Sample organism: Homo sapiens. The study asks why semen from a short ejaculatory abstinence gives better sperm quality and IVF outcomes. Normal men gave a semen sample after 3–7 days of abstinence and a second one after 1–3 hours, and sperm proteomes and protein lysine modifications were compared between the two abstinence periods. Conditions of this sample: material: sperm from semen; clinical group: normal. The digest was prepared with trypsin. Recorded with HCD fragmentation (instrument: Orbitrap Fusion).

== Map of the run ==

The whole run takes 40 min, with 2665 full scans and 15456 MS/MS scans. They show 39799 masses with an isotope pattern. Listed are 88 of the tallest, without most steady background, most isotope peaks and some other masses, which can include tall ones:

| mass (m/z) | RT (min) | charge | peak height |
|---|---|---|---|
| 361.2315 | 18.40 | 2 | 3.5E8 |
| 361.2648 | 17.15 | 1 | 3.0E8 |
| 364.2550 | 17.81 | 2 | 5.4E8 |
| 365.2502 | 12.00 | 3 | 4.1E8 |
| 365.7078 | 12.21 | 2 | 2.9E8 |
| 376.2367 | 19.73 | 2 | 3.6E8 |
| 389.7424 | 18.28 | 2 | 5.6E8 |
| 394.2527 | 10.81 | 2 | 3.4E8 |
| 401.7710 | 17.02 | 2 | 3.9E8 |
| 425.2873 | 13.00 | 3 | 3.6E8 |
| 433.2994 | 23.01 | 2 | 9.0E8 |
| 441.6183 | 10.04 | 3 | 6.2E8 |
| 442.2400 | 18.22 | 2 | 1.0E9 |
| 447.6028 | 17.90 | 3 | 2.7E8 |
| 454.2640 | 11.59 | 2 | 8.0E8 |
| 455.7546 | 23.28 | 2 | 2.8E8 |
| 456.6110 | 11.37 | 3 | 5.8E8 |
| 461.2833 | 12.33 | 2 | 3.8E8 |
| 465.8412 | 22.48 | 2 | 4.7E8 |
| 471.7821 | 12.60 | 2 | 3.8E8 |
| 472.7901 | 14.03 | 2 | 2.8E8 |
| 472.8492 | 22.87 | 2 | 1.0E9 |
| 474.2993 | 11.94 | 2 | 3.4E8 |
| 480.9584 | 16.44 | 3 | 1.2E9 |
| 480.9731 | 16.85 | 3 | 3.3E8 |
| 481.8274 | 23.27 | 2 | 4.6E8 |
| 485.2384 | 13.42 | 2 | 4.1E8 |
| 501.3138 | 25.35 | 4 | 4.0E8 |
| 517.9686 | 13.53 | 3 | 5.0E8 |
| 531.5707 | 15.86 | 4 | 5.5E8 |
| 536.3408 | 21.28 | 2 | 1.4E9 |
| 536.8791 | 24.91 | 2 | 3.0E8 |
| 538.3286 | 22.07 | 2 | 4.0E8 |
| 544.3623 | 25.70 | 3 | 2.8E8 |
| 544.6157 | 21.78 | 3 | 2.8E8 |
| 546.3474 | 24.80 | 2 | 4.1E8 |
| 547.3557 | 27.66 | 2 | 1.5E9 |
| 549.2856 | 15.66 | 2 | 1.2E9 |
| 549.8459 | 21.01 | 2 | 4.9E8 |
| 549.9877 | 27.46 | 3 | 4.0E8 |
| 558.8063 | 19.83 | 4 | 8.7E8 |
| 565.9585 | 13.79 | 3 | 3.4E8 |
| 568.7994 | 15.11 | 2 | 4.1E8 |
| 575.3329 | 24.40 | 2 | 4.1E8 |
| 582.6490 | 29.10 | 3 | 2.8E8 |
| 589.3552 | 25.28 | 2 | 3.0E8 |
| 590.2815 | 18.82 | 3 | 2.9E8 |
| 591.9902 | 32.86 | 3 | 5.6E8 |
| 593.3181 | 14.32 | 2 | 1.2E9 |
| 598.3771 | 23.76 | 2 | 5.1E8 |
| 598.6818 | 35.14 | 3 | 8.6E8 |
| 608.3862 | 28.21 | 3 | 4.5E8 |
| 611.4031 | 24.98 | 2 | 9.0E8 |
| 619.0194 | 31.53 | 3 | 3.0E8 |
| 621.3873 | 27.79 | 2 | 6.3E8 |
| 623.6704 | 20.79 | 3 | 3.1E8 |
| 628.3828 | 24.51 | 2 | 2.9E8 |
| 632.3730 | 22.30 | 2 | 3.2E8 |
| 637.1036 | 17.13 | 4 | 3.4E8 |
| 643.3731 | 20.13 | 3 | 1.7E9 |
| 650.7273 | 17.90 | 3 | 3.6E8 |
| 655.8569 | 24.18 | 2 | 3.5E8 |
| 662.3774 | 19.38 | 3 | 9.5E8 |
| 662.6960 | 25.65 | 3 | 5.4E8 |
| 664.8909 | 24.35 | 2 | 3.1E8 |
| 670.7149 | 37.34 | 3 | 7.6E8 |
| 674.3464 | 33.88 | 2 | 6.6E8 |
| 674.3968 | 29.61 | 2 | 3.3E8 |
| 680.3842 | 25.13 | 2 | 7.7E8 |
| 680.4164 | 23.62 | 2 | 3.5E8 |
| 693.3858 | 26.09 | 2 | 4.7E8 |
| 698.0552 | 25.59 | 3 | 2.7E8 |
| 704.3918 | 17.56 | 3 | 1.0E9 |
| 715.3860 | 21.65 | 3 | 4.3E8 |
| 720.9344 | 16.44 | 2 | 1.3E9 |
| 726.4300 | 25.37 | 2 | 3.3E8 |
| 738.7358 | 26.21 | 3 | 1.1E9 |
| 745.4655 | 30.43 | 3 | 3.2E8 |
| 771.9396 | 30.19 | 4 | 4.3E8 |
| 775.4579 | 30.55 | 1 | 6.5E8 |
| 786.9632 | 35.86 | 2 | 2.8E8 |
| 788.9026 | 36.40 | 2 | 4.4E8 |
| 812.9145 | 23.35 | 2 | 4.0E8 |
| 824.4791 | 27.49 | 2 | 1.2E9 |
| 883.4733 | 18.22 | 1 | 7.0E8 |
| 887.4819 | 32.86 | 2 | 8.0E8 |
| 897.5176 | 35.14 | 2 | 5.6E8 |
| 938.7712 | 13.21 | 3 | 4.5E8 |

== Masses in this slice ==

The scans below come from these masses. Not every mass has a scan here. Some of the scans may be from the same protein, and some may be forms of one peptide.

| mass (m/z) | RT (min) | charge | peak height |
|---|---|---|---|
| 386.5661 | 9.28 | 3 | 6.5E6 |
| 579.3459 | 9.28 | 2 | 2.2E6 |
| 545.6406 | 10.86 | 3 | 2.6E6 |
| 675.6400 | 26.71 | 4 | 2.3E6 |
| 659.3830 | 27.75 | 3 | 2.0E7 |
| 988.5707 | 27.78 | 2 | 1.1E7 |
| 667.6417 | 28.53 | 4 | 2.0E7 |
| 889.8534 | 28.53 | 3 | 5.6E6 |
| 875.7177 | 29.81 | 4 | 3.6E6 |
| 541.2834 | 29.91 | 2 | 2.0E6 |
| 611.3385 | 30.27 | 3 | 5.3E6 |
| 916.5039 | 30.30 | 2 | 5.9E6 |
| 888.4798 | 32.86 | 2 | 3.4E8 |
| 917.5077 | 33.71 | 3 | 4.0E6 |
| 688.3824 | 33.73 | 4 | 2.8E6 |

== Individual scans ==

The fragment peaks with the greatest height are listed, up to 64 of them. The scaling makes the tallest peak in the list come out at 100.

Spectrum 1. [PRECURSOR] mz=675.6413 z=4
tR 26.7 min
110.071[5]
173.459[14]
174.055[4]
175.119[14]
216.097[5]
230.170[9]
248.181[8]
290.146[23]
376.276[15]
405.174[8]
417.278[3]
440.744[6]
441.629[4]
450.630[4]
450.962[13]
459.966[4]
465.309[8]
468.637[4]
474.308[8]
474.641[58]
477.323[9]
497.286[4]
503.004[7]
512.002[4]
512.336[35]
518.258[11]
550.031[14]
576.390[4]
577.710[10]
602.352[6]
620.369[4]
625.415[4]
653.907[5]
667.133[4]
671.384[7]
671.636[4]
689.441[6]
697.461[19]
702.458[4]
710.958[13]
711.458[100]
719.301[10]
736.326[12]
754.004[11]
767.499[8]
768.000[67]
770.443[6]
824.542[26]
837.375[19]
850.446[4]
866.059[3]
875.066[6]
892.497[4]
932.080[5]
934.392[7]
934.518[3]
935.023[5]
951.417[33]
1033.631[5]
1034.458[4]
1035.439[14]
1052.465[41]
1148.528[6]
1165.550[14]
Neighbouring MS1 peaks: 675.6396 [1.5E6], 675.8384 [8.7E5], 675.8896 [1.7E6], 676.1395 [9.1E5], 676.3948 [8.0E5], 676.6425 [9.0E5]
Candidates: {"(+229.16)-K(+229.16)K(+229.16)GFTTAILTNTW(+31.99)LDDR": 0.90}
Fragment assignments: 175.119 (y1+), 216.097 (int. TN), 230.170 (intact tag), 290.146 (y2+), 405.174 (y3+), 417.278 (b5+++), 450.962 (b6+++), 474.641 (b7+++), 512.336 (b8+++), 518.258 (y4+), 550.031 (b9+++), 625.415 (b5++), 671.384 (p-NH3++++), 671.636 (p-NH3++++ iso1), 702.458 (b7-H2O++), 711.458 (b7++), 719.301 (y5-NH3+), 736.326 (y5+), 768.000 (b8++), 824.542 (b9++), 837.375 (y6+), 866.059 (b10-H2O++), 875.066 (b10++), 932.080 (b11++), 934.392 (y7-NH3+), 951.417 (y7+), 1034.458 (y8-H2O+), 1035.439 (y8-NH3+), 1052.465 (y8+), 1148.528 (y9-NH3+), 1165.550 (y9+)

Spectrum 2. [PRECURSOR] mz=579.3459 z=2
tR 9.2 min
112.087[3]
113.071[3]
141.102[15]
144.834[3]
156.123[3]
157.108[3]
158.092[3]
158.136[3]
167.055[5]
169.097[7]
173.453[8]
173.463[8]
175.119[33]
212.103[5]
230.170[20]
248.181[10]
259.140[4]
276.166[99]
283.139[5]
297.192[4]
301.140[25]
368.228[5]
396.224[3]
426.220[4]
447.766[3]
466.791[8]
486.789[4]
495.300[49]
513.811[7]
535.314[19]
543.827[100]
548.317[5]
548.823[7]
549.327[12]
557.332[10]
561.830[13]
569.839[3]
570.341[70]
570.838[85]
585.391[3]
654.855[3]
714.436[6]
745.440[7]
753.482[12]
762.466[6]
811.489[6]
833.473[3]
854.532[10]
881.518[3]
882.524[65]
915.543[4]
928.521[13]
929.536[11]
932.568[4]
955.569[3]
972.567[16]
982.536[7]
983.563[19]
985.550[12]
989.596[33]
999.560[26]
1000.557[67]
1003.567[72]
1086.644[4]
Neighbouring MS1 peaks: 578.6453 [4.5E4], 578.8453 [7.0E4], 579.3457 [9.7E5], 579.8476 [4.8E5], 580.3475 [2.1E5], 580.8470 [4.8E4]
Candidates: {"APGGIK(+229.16)ETR": 0.99}
Fragment assignments: 112.087 (immonium R-NH3), 141.102 (a2+), 157.108 (y1-H2O+), 158.092 (y1-NH3+), 169.097 (b2+), 175.119 (y1+), 212.103 (int. PGG), 230.170 (intact tag), 259.140 (y2-NH3+), 276.166 (y2+), 283.139 (b4+), 368.228 (a5+), 396.224 (b5+), 466.791 (y6++), 486.789 (y7-NH3++), 495.300 (y7++), 535.314 (y8-NH3++), 543.827 (y8++), 570.341 (p-H2O++), 570.838 (p-H2O++ iso1), 585.391 (int. GGIK(+229.16)), 745.440 (y4-NH3+), 753.482 (b6+), 762.466 (y4+), 811.489 (int. PGGIK(+229.16)E), 854.532 (a7+), 882.524 (b7+), 915.543 (y6-NH3+), 932.568 (y6+), 972.567 (y7-NH3+), 983.563 (b8+), 989.596 (y7+), 1086.644 (y8+)

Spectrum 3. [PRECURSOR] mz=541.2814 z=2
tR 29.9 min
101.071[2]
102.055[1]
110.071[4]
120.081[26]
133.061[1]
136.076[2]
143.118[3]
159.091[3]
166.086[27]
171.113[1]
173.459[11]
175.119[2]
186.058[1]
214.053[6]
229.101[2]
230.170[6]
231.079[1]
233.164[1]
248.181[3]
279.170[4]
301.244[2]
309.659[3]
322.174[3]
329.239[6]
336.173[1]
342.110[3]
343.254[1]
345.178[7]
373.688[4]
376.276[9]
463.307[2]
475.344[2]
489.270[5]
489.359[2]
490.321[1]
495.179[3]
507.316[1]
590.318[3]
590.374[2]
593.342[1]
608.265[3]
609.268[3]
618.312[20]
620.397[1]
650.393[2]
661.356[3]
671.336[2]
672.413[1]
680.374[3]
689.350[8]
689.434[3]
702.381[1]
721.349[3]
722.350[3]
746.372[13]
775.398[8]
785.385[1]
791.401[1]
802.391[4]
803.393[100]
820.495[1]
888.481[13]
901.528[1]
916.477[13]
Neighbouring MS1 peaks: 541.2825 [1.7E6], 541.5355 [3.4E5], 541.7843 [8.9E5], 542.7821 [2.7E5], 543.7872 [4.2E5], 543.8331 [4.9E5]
Candidates: {"(+229.16)-VC(+57.02)EAGGLF": 0.99}
Fragment assignments: 102.055 (immonium E), 120.081 (immonium F), 143.118 (int. GL-CO), 166.086 (y1+), 171.113 (int. GL), 230.170 (intact tag), 279.170 (y2+), 301.244 (a1+), 329.239 (b1+), 489.270 (b2+), 590.318 (a3+), 618.312 (b3+), 661.356 (a4+), 671.336 (b4-H2O+), 689.350 (b4+), 746.372 (b5+), 775.398 (a6+), 785.385 (b6-H2O+), 803.393 (b6+), 888.481 (a7+), 916.477 (b7+)

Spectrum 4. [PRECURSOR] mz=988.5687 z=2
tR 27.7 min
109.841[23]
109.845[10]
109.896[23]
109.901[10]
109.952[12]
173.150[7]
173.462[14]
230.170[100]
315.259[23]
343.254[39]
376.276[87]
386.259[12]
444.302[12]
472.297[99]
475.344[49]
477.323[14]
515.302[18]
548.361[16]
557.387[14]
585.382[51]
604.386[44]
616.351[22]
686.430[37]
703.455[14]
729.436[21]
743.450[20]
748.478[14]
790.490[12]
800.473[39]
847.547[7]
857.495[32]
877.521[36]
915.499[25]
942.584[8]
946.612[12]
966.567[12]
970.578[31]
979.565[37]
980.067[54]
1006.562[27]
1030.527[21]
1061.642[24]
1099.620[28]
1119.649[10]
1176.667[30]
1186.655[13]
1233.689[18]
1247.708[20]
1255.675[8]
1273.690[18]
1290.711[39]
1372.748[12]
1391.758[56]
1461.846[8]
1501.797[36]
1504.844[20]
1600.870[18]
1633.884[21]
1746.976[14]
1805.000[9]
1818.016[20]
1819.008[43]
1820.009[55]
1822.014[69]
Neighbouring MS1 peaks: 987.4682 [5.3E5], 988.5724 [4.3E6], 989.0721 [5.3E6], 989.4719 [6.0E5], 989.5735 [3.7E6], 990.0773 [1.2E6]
Candidates: {"(+229.16)-LEITGGGIESSVEVK(+229.16)": 0.99}
Fragment assignments: 230.170 (intact tag), 315.259 (a1+), 343.254 (b1+), 376.276 (y1+), 444.302 (a2+), 472.297 (b2+), 475.344 (y2+), 557.387 (a3+), 585.382 (b3+), 604.386 (y3+), 686.430 (b4+), 703.455 (y4+), 743.450 (b5+), 790.490 (y5+), 800.473 (b6+), 857.495 (b7+), 877.521 (y6+), 942.584 (a8+), 970.578 (b8+), 979.565 (p-H2O++), 980.067 (p-H2O++ iso1), 1006.562 (y7+), 1099.620 (b9+), 1119.649 (y8+), 1176.667 (y9+), 1186.655 (b10+), 1233.689 (y10+), 1255.675 (b11-H2O+), 1273.690 (b11+), 1290.711 (y11+), 1372.748 (b12+), 1391.758 (y12+), 1501.797 (b13+), 1504.844 (y13+), 1600.870 (b14+), 1633.884 (y14+)

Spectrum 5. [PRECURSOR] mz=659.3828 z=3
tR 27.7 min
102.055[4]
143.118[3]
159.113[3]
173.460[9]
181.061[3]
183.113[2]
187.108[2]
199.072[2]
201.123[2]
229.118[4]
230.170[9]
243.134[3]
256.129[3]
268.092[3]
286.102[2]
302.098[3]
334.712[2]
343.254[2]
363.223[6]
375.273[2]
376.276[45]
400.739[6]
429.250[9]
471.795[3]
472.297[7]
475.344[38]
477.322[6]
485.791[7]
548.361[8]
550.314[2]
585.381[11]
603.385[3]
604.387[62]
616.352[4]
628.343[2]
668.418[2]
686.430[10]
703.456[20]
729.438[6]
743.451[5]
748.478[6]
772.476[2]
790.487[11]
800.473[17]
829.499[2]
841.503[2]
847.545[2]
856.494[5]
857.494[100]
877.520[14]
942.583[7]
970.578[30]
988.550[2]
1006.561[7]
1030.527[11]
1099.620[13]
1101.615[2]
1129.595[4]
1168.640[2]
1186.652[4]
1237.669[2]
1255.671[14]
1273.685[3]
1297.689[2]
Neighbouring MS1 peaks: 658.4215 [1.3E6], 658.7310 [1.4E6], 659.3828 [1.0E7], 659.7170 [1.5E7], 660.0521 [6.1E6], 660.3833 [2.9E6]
Same neutral mass as scan 4, in a different charge state and at about the same time. The peaks in common include scan 4's b11+, y1+, y2+, y3+, y4+, y5+, y6+ and y7+.
Candidates: {"(+229.16)-LEITGGGIESSVEVK(+229.16)": 0.99}
Fragment assignments: 102.055 (immonium E), 159.113 (int. SV-CO), 187.108 (int. SV), 201.123 (int. VE-CO), 229.118 (int. VE), 230.170 (intact tag), 243.134 (int. EI), 343.254 (b1+), 376.276 (y1+), 472.297 (b2+), 475.344 (y2+), 585.381 (b3+), 604.387 (y3+), 668.418 (b4-H2O+), 686.430 (b4+), 703.456 (y4+), 743.451 (b5+), 772.476 (y5-H2O+), 790.487 (y5+), 800.473 (b6+), 829.499 (a7+), 857.494 (b7+), 877.520 (y6+), 942.583 (a8+), 970.578 (b8+), 988.550 (y7-H2O+), 1006.561 (y7+), 1099.620 (b9+), 1168.640 (b10-H2O+), 1186.652 (b10+), 1255.671 (b11-H2O+), 1273.685 (b11+)

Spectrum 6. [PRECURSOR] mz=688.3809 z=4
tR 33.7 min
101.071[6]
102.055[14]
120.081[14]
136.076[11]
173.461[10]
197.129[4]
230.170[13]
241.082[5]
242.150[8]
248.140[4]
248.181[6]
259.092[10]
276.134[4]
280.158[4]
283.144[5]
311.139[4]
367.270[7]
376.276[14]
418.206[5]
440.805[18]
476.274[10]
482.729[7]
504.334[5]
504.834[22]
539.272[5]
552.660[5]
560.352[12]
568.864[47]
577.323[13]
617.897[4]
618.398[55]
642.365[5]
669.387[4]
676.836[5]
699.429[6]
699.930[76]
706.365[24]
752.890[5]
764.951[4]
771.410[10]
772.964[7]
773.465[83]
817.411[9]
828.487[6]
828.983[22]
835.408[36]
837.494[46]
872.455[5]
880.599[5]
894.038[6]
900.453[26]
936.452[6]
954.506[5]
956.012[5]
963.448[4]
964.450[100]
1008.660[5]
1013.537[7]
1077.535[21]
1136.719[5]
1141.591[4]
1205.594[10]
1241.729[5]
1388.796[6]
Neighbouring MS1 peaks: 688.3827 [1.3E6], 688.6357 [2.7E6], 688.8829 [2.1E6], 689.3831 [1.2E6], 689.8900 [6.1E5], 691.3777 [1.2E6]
Candidates: {"(+229.16)-M(+15.99)VTEEEIQFYVQQFK(+229.16)K(+229.16)": 0.99}
Fragment assignments: 101.071 (immonium Q), 102.055 (immonium E), 120.081 (immonium F), 136.076 (immonium Y), 230.170 (intact tag), 241.082 (int. EE-H2O), 242.150 (int. IQ), 248.140 (int. QF-CO), 259.092 (int. EE), 276.134 (int. QF), 283.144 (int. FY-CO), 311.139 (int. FY), 367.270 (y2++), 376.276 (y1+), 440.805 (y3++), 476.274 (b2+), 504.834 (y4++), 560.352 (y5-NH3++), 568.864 (y5++), 577.323 (b3+), 618.398 (y6++), 642.365 (b4-CH4SO+), 699.930 (y7++), 706.365 (b4+), 764.951 (y8-NH3++), 771.410 (b5-CH4SO+), 773.465 (y8++), 828.983 (y9-NH3++), 835.408 (b5+), 837.494 (y9++), 880.599 (y3+), 894.038 (y10++), 900.453 (b6-CH4SO+), 936.452 (a6+), 964.450 (b6+), 1008.660 (y4+), 1013.537 (b7-CH4SO+), 1077.535 (b7+), 1136.719 (y5+), 1141.591 (b8-CH4SO+), 1205.594 (b8+)

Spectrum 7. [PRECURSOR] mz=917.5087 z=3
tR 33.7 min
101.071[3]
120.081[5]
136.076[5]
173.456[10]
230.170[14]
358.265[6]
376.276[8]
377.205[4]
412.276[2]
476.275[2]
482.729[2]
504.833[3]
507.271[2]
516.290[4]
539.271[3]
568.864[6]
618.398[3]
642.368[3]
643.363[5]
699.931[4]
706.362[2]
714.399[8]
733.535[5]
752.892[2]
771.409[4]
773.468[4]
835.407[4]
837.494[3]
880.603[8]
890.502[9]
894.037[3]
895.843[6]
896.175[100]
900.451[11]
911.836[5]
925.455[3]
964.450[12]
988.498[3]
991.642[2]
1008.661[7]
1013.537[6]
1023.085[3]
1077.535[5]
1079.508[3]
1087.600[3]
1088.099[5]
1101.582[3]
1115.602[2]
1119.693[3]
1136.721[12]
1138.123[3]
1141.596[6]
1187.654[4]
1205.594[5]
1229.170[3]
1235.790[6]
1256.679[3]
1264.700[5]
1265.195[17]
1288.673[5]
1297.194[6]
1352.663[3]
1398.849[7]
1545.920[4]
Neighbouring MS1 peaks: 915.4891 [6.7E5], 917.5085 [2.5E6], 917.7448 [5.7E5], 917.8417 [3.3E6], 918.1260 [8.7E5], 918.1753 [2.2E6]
The same neutral mass as scan 6, at another charge and at about the same time. Recurring here: that scan's y4++, y5+, y5++, y6++, y7++, y8++, y9++ and y10++.
Candidates: {"(+229.16)-M(+15.99)VTEEEIQFYVQQFK(+229.16)K(+229.16)": 0.99}
Fragment assignments: 101.071 (immonium Q), 120.081 (immonium F), 136.076 (immonium Y), 230.170 (intact tag), 358.265 (y1-H2O+), 376.276 (y1+), 377.205 (b1+), 412.276 (b2-CH4SO+), 476.275 (b2+), 504.833 (y4++), 568.864 (y5++), 618.398 (y6++), 642.368 (b4-CH4SO+), 699.931 (y7++), 706.362 (b4+), 733.535 (y2+), 771.409 (b5-CH4SO+), 773.468 (y8++), 835.407 (b5+), 837.494 (y9++), 880.603 (y3+), 894.037 (y10++), 896.175 (p-CH4SO+++), 900.451 (b6-CH4SO+), 911.836 (p-NH3+++), 964.450 (b6+), 991.642 (y4-NH3+), 1008.661 (y4+), 1013.537 (b7-CH4SO+), 1023.085 (y12++), 1077.535 (b7+), 1087.600 (y13++), 1088.099 (y13++ iso1), 1119.693 (y5-NH3+), 1136.721 (y5+), 1138.123 (y14++), 1141.596 (b8-CH4SO+), 1187.654 (y15++), 1205.594 (b8+), 1235.790 (y6+), 1352.663 (b9+), 1398.849 (y7+), 1545.920 (y8+)

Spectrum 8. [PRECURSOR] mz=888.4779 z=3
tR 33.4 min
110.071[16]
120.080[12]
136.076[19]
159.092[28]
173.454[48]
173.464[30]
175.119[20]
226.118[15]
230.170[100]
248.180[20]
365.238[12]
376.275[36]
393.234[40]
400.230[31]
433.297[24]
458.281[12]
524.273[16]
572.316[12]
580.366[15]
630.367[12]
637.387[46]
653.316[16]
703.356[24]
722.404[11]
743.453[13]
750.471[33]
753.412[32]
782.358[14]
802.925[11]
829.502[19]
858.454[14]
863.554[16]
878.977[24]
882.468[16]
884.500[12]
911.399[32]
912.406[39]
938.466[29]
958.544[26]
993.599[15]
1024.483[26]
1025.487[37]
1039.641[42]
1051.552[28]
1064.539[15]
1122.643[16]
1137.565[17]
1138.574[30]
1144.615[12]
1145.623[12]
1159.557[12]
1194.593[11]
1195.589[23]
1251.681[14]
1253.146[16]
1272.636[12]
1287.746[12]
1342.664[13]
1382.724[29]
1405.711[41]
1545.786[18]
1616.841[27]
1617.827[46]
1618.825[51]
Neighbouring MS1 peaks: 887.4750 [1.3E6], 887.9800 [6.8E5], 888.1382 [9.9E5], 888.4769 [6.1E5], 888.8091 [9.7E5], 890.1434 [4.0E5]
Candidates: {"(+229.16)-GEITLSQWIPLMEENC(+57.02)RK(+229.16) via the M+1 peak": 0.90}
Fragment assignments: 159.092 (immonium W), 230.170 (intact tag), 376.275 (y1+), 630.367 (b4+), 703.356 (y9++), 743.453 (b5+), 882.468 (p-NH3+++), 958.544 (b7+), 1064.539 (y6+), 1144.615 (b8+), 1145.623 (b8+ iso1), 1195.589 (y7+), 1405.711 (y9+)

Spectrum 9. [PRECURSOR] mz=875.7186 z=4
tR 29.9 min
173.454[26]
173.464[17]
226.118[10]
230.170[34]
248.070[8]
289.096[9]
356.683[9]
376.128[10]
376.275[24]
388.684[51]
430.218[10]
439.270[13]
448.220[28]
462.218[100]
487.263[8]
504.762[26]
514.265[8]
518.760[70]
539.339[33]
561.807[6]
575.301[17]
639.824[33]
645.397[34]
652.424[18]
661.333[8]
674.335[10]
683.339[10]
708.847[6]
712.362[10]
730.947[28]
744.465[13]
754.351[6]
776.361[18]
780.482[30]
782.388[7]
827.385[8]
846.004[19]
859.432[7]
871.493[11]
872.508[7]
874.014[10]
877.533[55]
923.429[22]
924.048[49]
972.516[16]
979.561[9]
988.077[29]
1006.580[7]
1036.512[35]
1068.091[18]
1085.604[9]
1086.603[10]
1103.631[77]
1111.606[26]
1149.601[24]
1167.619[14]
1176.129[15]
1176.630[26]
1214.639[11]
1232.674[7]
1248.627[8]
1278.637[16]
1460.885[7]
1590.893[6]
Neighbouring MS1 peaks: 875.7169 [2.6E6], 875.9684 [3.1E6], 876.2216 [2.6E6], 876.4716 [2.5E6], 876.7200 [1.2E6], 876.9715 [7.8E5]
Candidates: {"(+229.16)-M(+15.99)HFDFLIESC(+57.02)QVGMVK(+229.16)PEPQIYK(+229.16)": 0.99}
Fragment assignments: 226.118 (int. PQ), 230.170 (intact tag), 248.070 (int. SC(+57.02)), 289.096 (int. C(+57.02)Q), 376.128 (int. SC(+57.02)Q), 376.275 (y1+), 388.684 (b4++), 439.270 (y5++), 462.218 (b5++), 514.265 (b2+), 518.760 (b6++), 539.339 (y2+), 575.301 (b7++), 639.824 (b8++), 645.397 (int. GMVK(+229.16)), 652.424 (y3+), 661.333 (b3+), 674.335 (b9-H2O++), 683.339 (b9++), 712.362 (b4-CH4SO+), 730.947 (y8++), 754.351 (b10-H2O++), 776.361 (b4+), 780.482 (y4+), 827.385 (b11++), 846.004 (y10++), 859.432 (b5-CH4SO+), 877.533 (y5+), 923.429 (b5+), 924.048 (y12++), 972.516 (b6-CH4SO+), 979.561 (y13-NH3++), 988.077 (y13++), 1006.580 (y6+), 1036.512 (b6+), 1068.091 (y14++), 1085.604 (b7-CH4SO+), 1086.603 (y7-NH3+), 1103.631 (y7+), 1111.606 (y15++), 1149.601 (b7+), 1167.619 (y16-NH3++), 1176.129 (y16++), 1176.630 (y16++ iso1), 1214.639 (b8-CH4SO+), 1232.674 (y17++), 1278.637 (b8+), 1460.885 (y8+)

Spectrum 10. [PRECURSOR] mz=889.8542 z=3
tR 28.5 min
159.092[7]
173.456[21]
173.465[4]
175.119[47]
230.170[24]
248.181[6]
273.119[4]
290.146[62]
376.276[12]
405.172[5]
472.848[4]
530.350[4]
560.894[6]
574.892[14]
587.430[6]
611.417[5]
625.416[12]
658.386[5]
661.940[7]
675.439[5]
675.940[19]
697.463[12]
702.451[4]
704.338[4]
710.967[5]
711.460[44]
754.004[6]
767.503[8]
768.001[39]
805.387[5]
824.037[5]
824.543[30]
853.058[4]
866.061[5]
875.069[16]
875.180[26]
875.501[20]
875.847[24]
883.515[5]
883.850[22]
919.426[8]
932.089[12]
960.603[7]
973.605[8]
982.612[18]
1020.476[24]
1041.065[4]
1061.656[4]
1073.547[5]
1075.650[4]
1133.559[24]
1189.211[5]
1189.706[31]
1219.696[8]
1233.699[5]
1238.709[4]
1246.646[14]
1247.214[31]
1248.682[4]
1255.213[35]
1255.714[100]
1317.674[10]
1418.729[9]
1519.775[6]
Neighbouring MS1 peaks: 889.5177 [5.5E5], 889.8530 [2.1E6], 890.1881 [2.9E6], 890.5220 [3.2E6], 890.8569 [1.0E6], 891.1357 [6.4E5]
Relative to scan 1, the neutral mass is about 32.00 Da lighter. Shared peaks include that scan's b7++, b8++, b9++, b10++, b11++, y1+, y2+ and y3+. Moved by the same mass: scan 1's y5+ to 704.338, y6+ to 805.387, y7+ to 919.426, y8+ to 1020.476, y9+ to 1133.559.
Candidates: {"(+229.16)-K(+229.16)K(+229.16)GFTTAILTNTWLDDR": 0.99}
Fragment assignments: 159.092 (immonium W), 175.119 (y1+), 230.170 (intact tag), 273.119 (y2-NH3+), 290.146 (y2+), 405.172 (y3+), 472.848 (b2++), 574.892 (b4++), 587.430 (b1+), 625.416 (b5++), 675.940 (b6++), 702.451 (b7-H2O++), 704.338 (y5+), 711.460 (b7++), 768.001 (b8++), 805.387 (y6+), 824.543 (b9++), 866.061 (b10-H2O++), 875.069 (b10++), 883.850 (p-H2O+++), 919.426 (y7+), 932.089 (b11++), 973.605 (b12-H2O++), 982.612 (b12++), 1020.476 (y8+), 1041.065 (y16++), 1075.650 (b13++), 1133.559 (y9+), 1189.706 (b15++), 1238.709 (b16-NH3++), 1246.646 (y10+), 1247.214 (b16++), 1317.674 (y11+), 1418.729 (y12+), 1519.775 (y13+)

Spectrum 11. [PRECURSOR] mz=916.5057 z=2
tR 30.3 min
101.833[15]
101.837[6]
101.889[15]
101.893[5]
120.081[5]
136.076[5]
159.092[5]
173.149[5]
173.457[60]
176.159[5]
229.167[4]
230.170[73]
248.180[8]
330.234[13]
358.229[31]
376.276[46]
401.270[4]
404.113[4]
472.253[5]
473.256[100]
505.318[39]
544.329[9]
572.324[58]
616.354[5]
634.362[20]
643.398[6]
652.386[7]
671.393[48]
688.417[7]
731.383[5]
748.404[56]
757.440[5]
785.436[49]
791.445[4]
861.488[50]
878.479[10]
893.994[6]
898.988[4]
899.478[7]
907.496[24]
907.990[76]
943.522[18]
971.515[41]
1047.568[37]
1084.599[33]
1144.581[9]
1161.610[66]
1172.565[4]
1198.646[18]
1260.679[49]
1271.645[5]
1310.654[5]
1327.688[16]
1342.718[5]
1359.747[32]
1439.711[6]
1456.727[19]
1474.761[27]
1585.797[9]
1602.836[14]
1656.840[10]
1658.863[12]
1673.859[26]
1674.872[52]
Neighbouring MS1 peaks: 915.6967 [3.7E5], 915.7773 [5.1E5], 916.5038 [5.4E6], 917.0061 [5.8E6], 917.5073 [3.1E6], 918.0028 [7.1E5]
Candidates: {"(+229.16)-QDVVNWLNEEK(+229.16)": 0.99}
Fragment assignments: 159.092 (immonium W), 230.170 (intact tag), 330.234 (a1+), 358.229 (b1+), 376.276 (y1+), 473.256 (b2+), 505.318 (y2+), 544.329 (a3+), 572.324 (b3+), 616.354 (y3-H2O+), 634.362 (y3+), 643.398 (a4+), 671.393 (b4+), 731.383 (y4-NH3+), 748.404 (y4+), 757.440 (a5+), 785.436 (b5+), 861.488 (y5+), 907.496 (p-H2O++), 907.990 (p-NH3++), 943.522 (a6+), 971.515 (b6+), 1047.568 (y6+), 1084.599 (b7+), 1144.581 (y7-NH3+), 1161.610 (y7+), 1198.646 (b8+), 1260.679 (y8+), 1310.654 (b9-NH3+), 1327.688 (b9+), 1342.718 (y9-NH3+), 1359.747 (y9+), 1439.711 (b10-NH3+), 1456.727 (b10+), 1474.761 (y10+)

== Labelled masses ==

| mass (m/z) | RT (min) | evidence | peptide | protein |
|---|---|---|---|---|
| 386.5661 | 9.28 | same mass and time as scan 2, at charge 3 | APGGIK(+229.16)ETR | MLF1 |
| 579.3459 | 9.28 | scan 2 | APGGIK(+229.16)ETR | MLF1 |
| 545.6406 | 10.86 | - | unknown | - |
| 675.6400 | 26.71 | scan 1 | (+229.16)-K(+229.16)K(+229.16)GFTTAILTNTW(+31.99)LDDR | EPHX2 |
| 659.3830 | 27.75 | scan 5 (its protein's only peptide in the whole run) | (+229.16)-LEITGGGIESSVEVK(+229.16) | TEX101 (rests on one peptide) |
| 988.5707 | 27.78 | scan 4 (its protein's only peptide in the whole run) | (+229.16)-LEITGGGIESSVEVK(+229.16) | TEX101 (rests on one peptide) |
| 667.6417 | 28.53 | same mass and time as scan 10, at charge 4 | (+229.16)-K(+229.16)K(+229.16)GFTTAILTNTWLDDR | EPHX2 |
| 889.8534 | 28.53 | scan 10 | (+229.16)-K(+229.16)K(+229.16)GFTTAILTNTWLDDR | EPHX2 |
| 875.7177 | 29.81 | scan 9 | (+229.16)-M(+15.99)HFDFLIESC(+57.02)QVGMVK(+229.16)PEPQIYK(+229.16) | EPHX2 |
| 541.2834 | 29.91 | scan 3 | (+229.16)-VC(+57.02)EAGGLF | EPHX2 |
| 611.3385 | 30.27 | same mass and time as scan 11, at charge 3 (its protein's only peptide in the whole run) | (+229.16)-QDVVNWLNEEK(+229.16) | PPP6R1 (rests on one peptide) |
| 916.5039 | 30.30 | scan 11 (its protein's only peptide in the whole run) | (+229.16)-QDVVNWLNEEK(+229.16) | PPP6R1 (rests on one peptide) |
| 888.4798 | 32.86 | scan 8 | (+229.16)-GEITLSQWIPLMEENC(+57.02)RK(+229.16) via the M+1 peak | EPHX2 |
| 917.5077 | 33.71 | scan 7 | (+229.16)-M(+15.99)VTEEEIQFYVQQFK(+229.16)K(+229.16) | EPHX2 |
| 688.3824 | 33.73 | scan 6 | (+229.16)-M(+15.99)VTEEEIQFYVQQFK(+229.16)K(+229.16) | EPHX2 |

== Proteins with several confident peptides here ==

- Scans 1, 3, 6, 7, 8, 9 and 10: 5 peptides of Bifunctional epoxide hydrolase 2 (EPHX2, P34913). These scans cover residues 56-73, 114-130, 145-167, 422-429 and 441-456 of its 555 residues.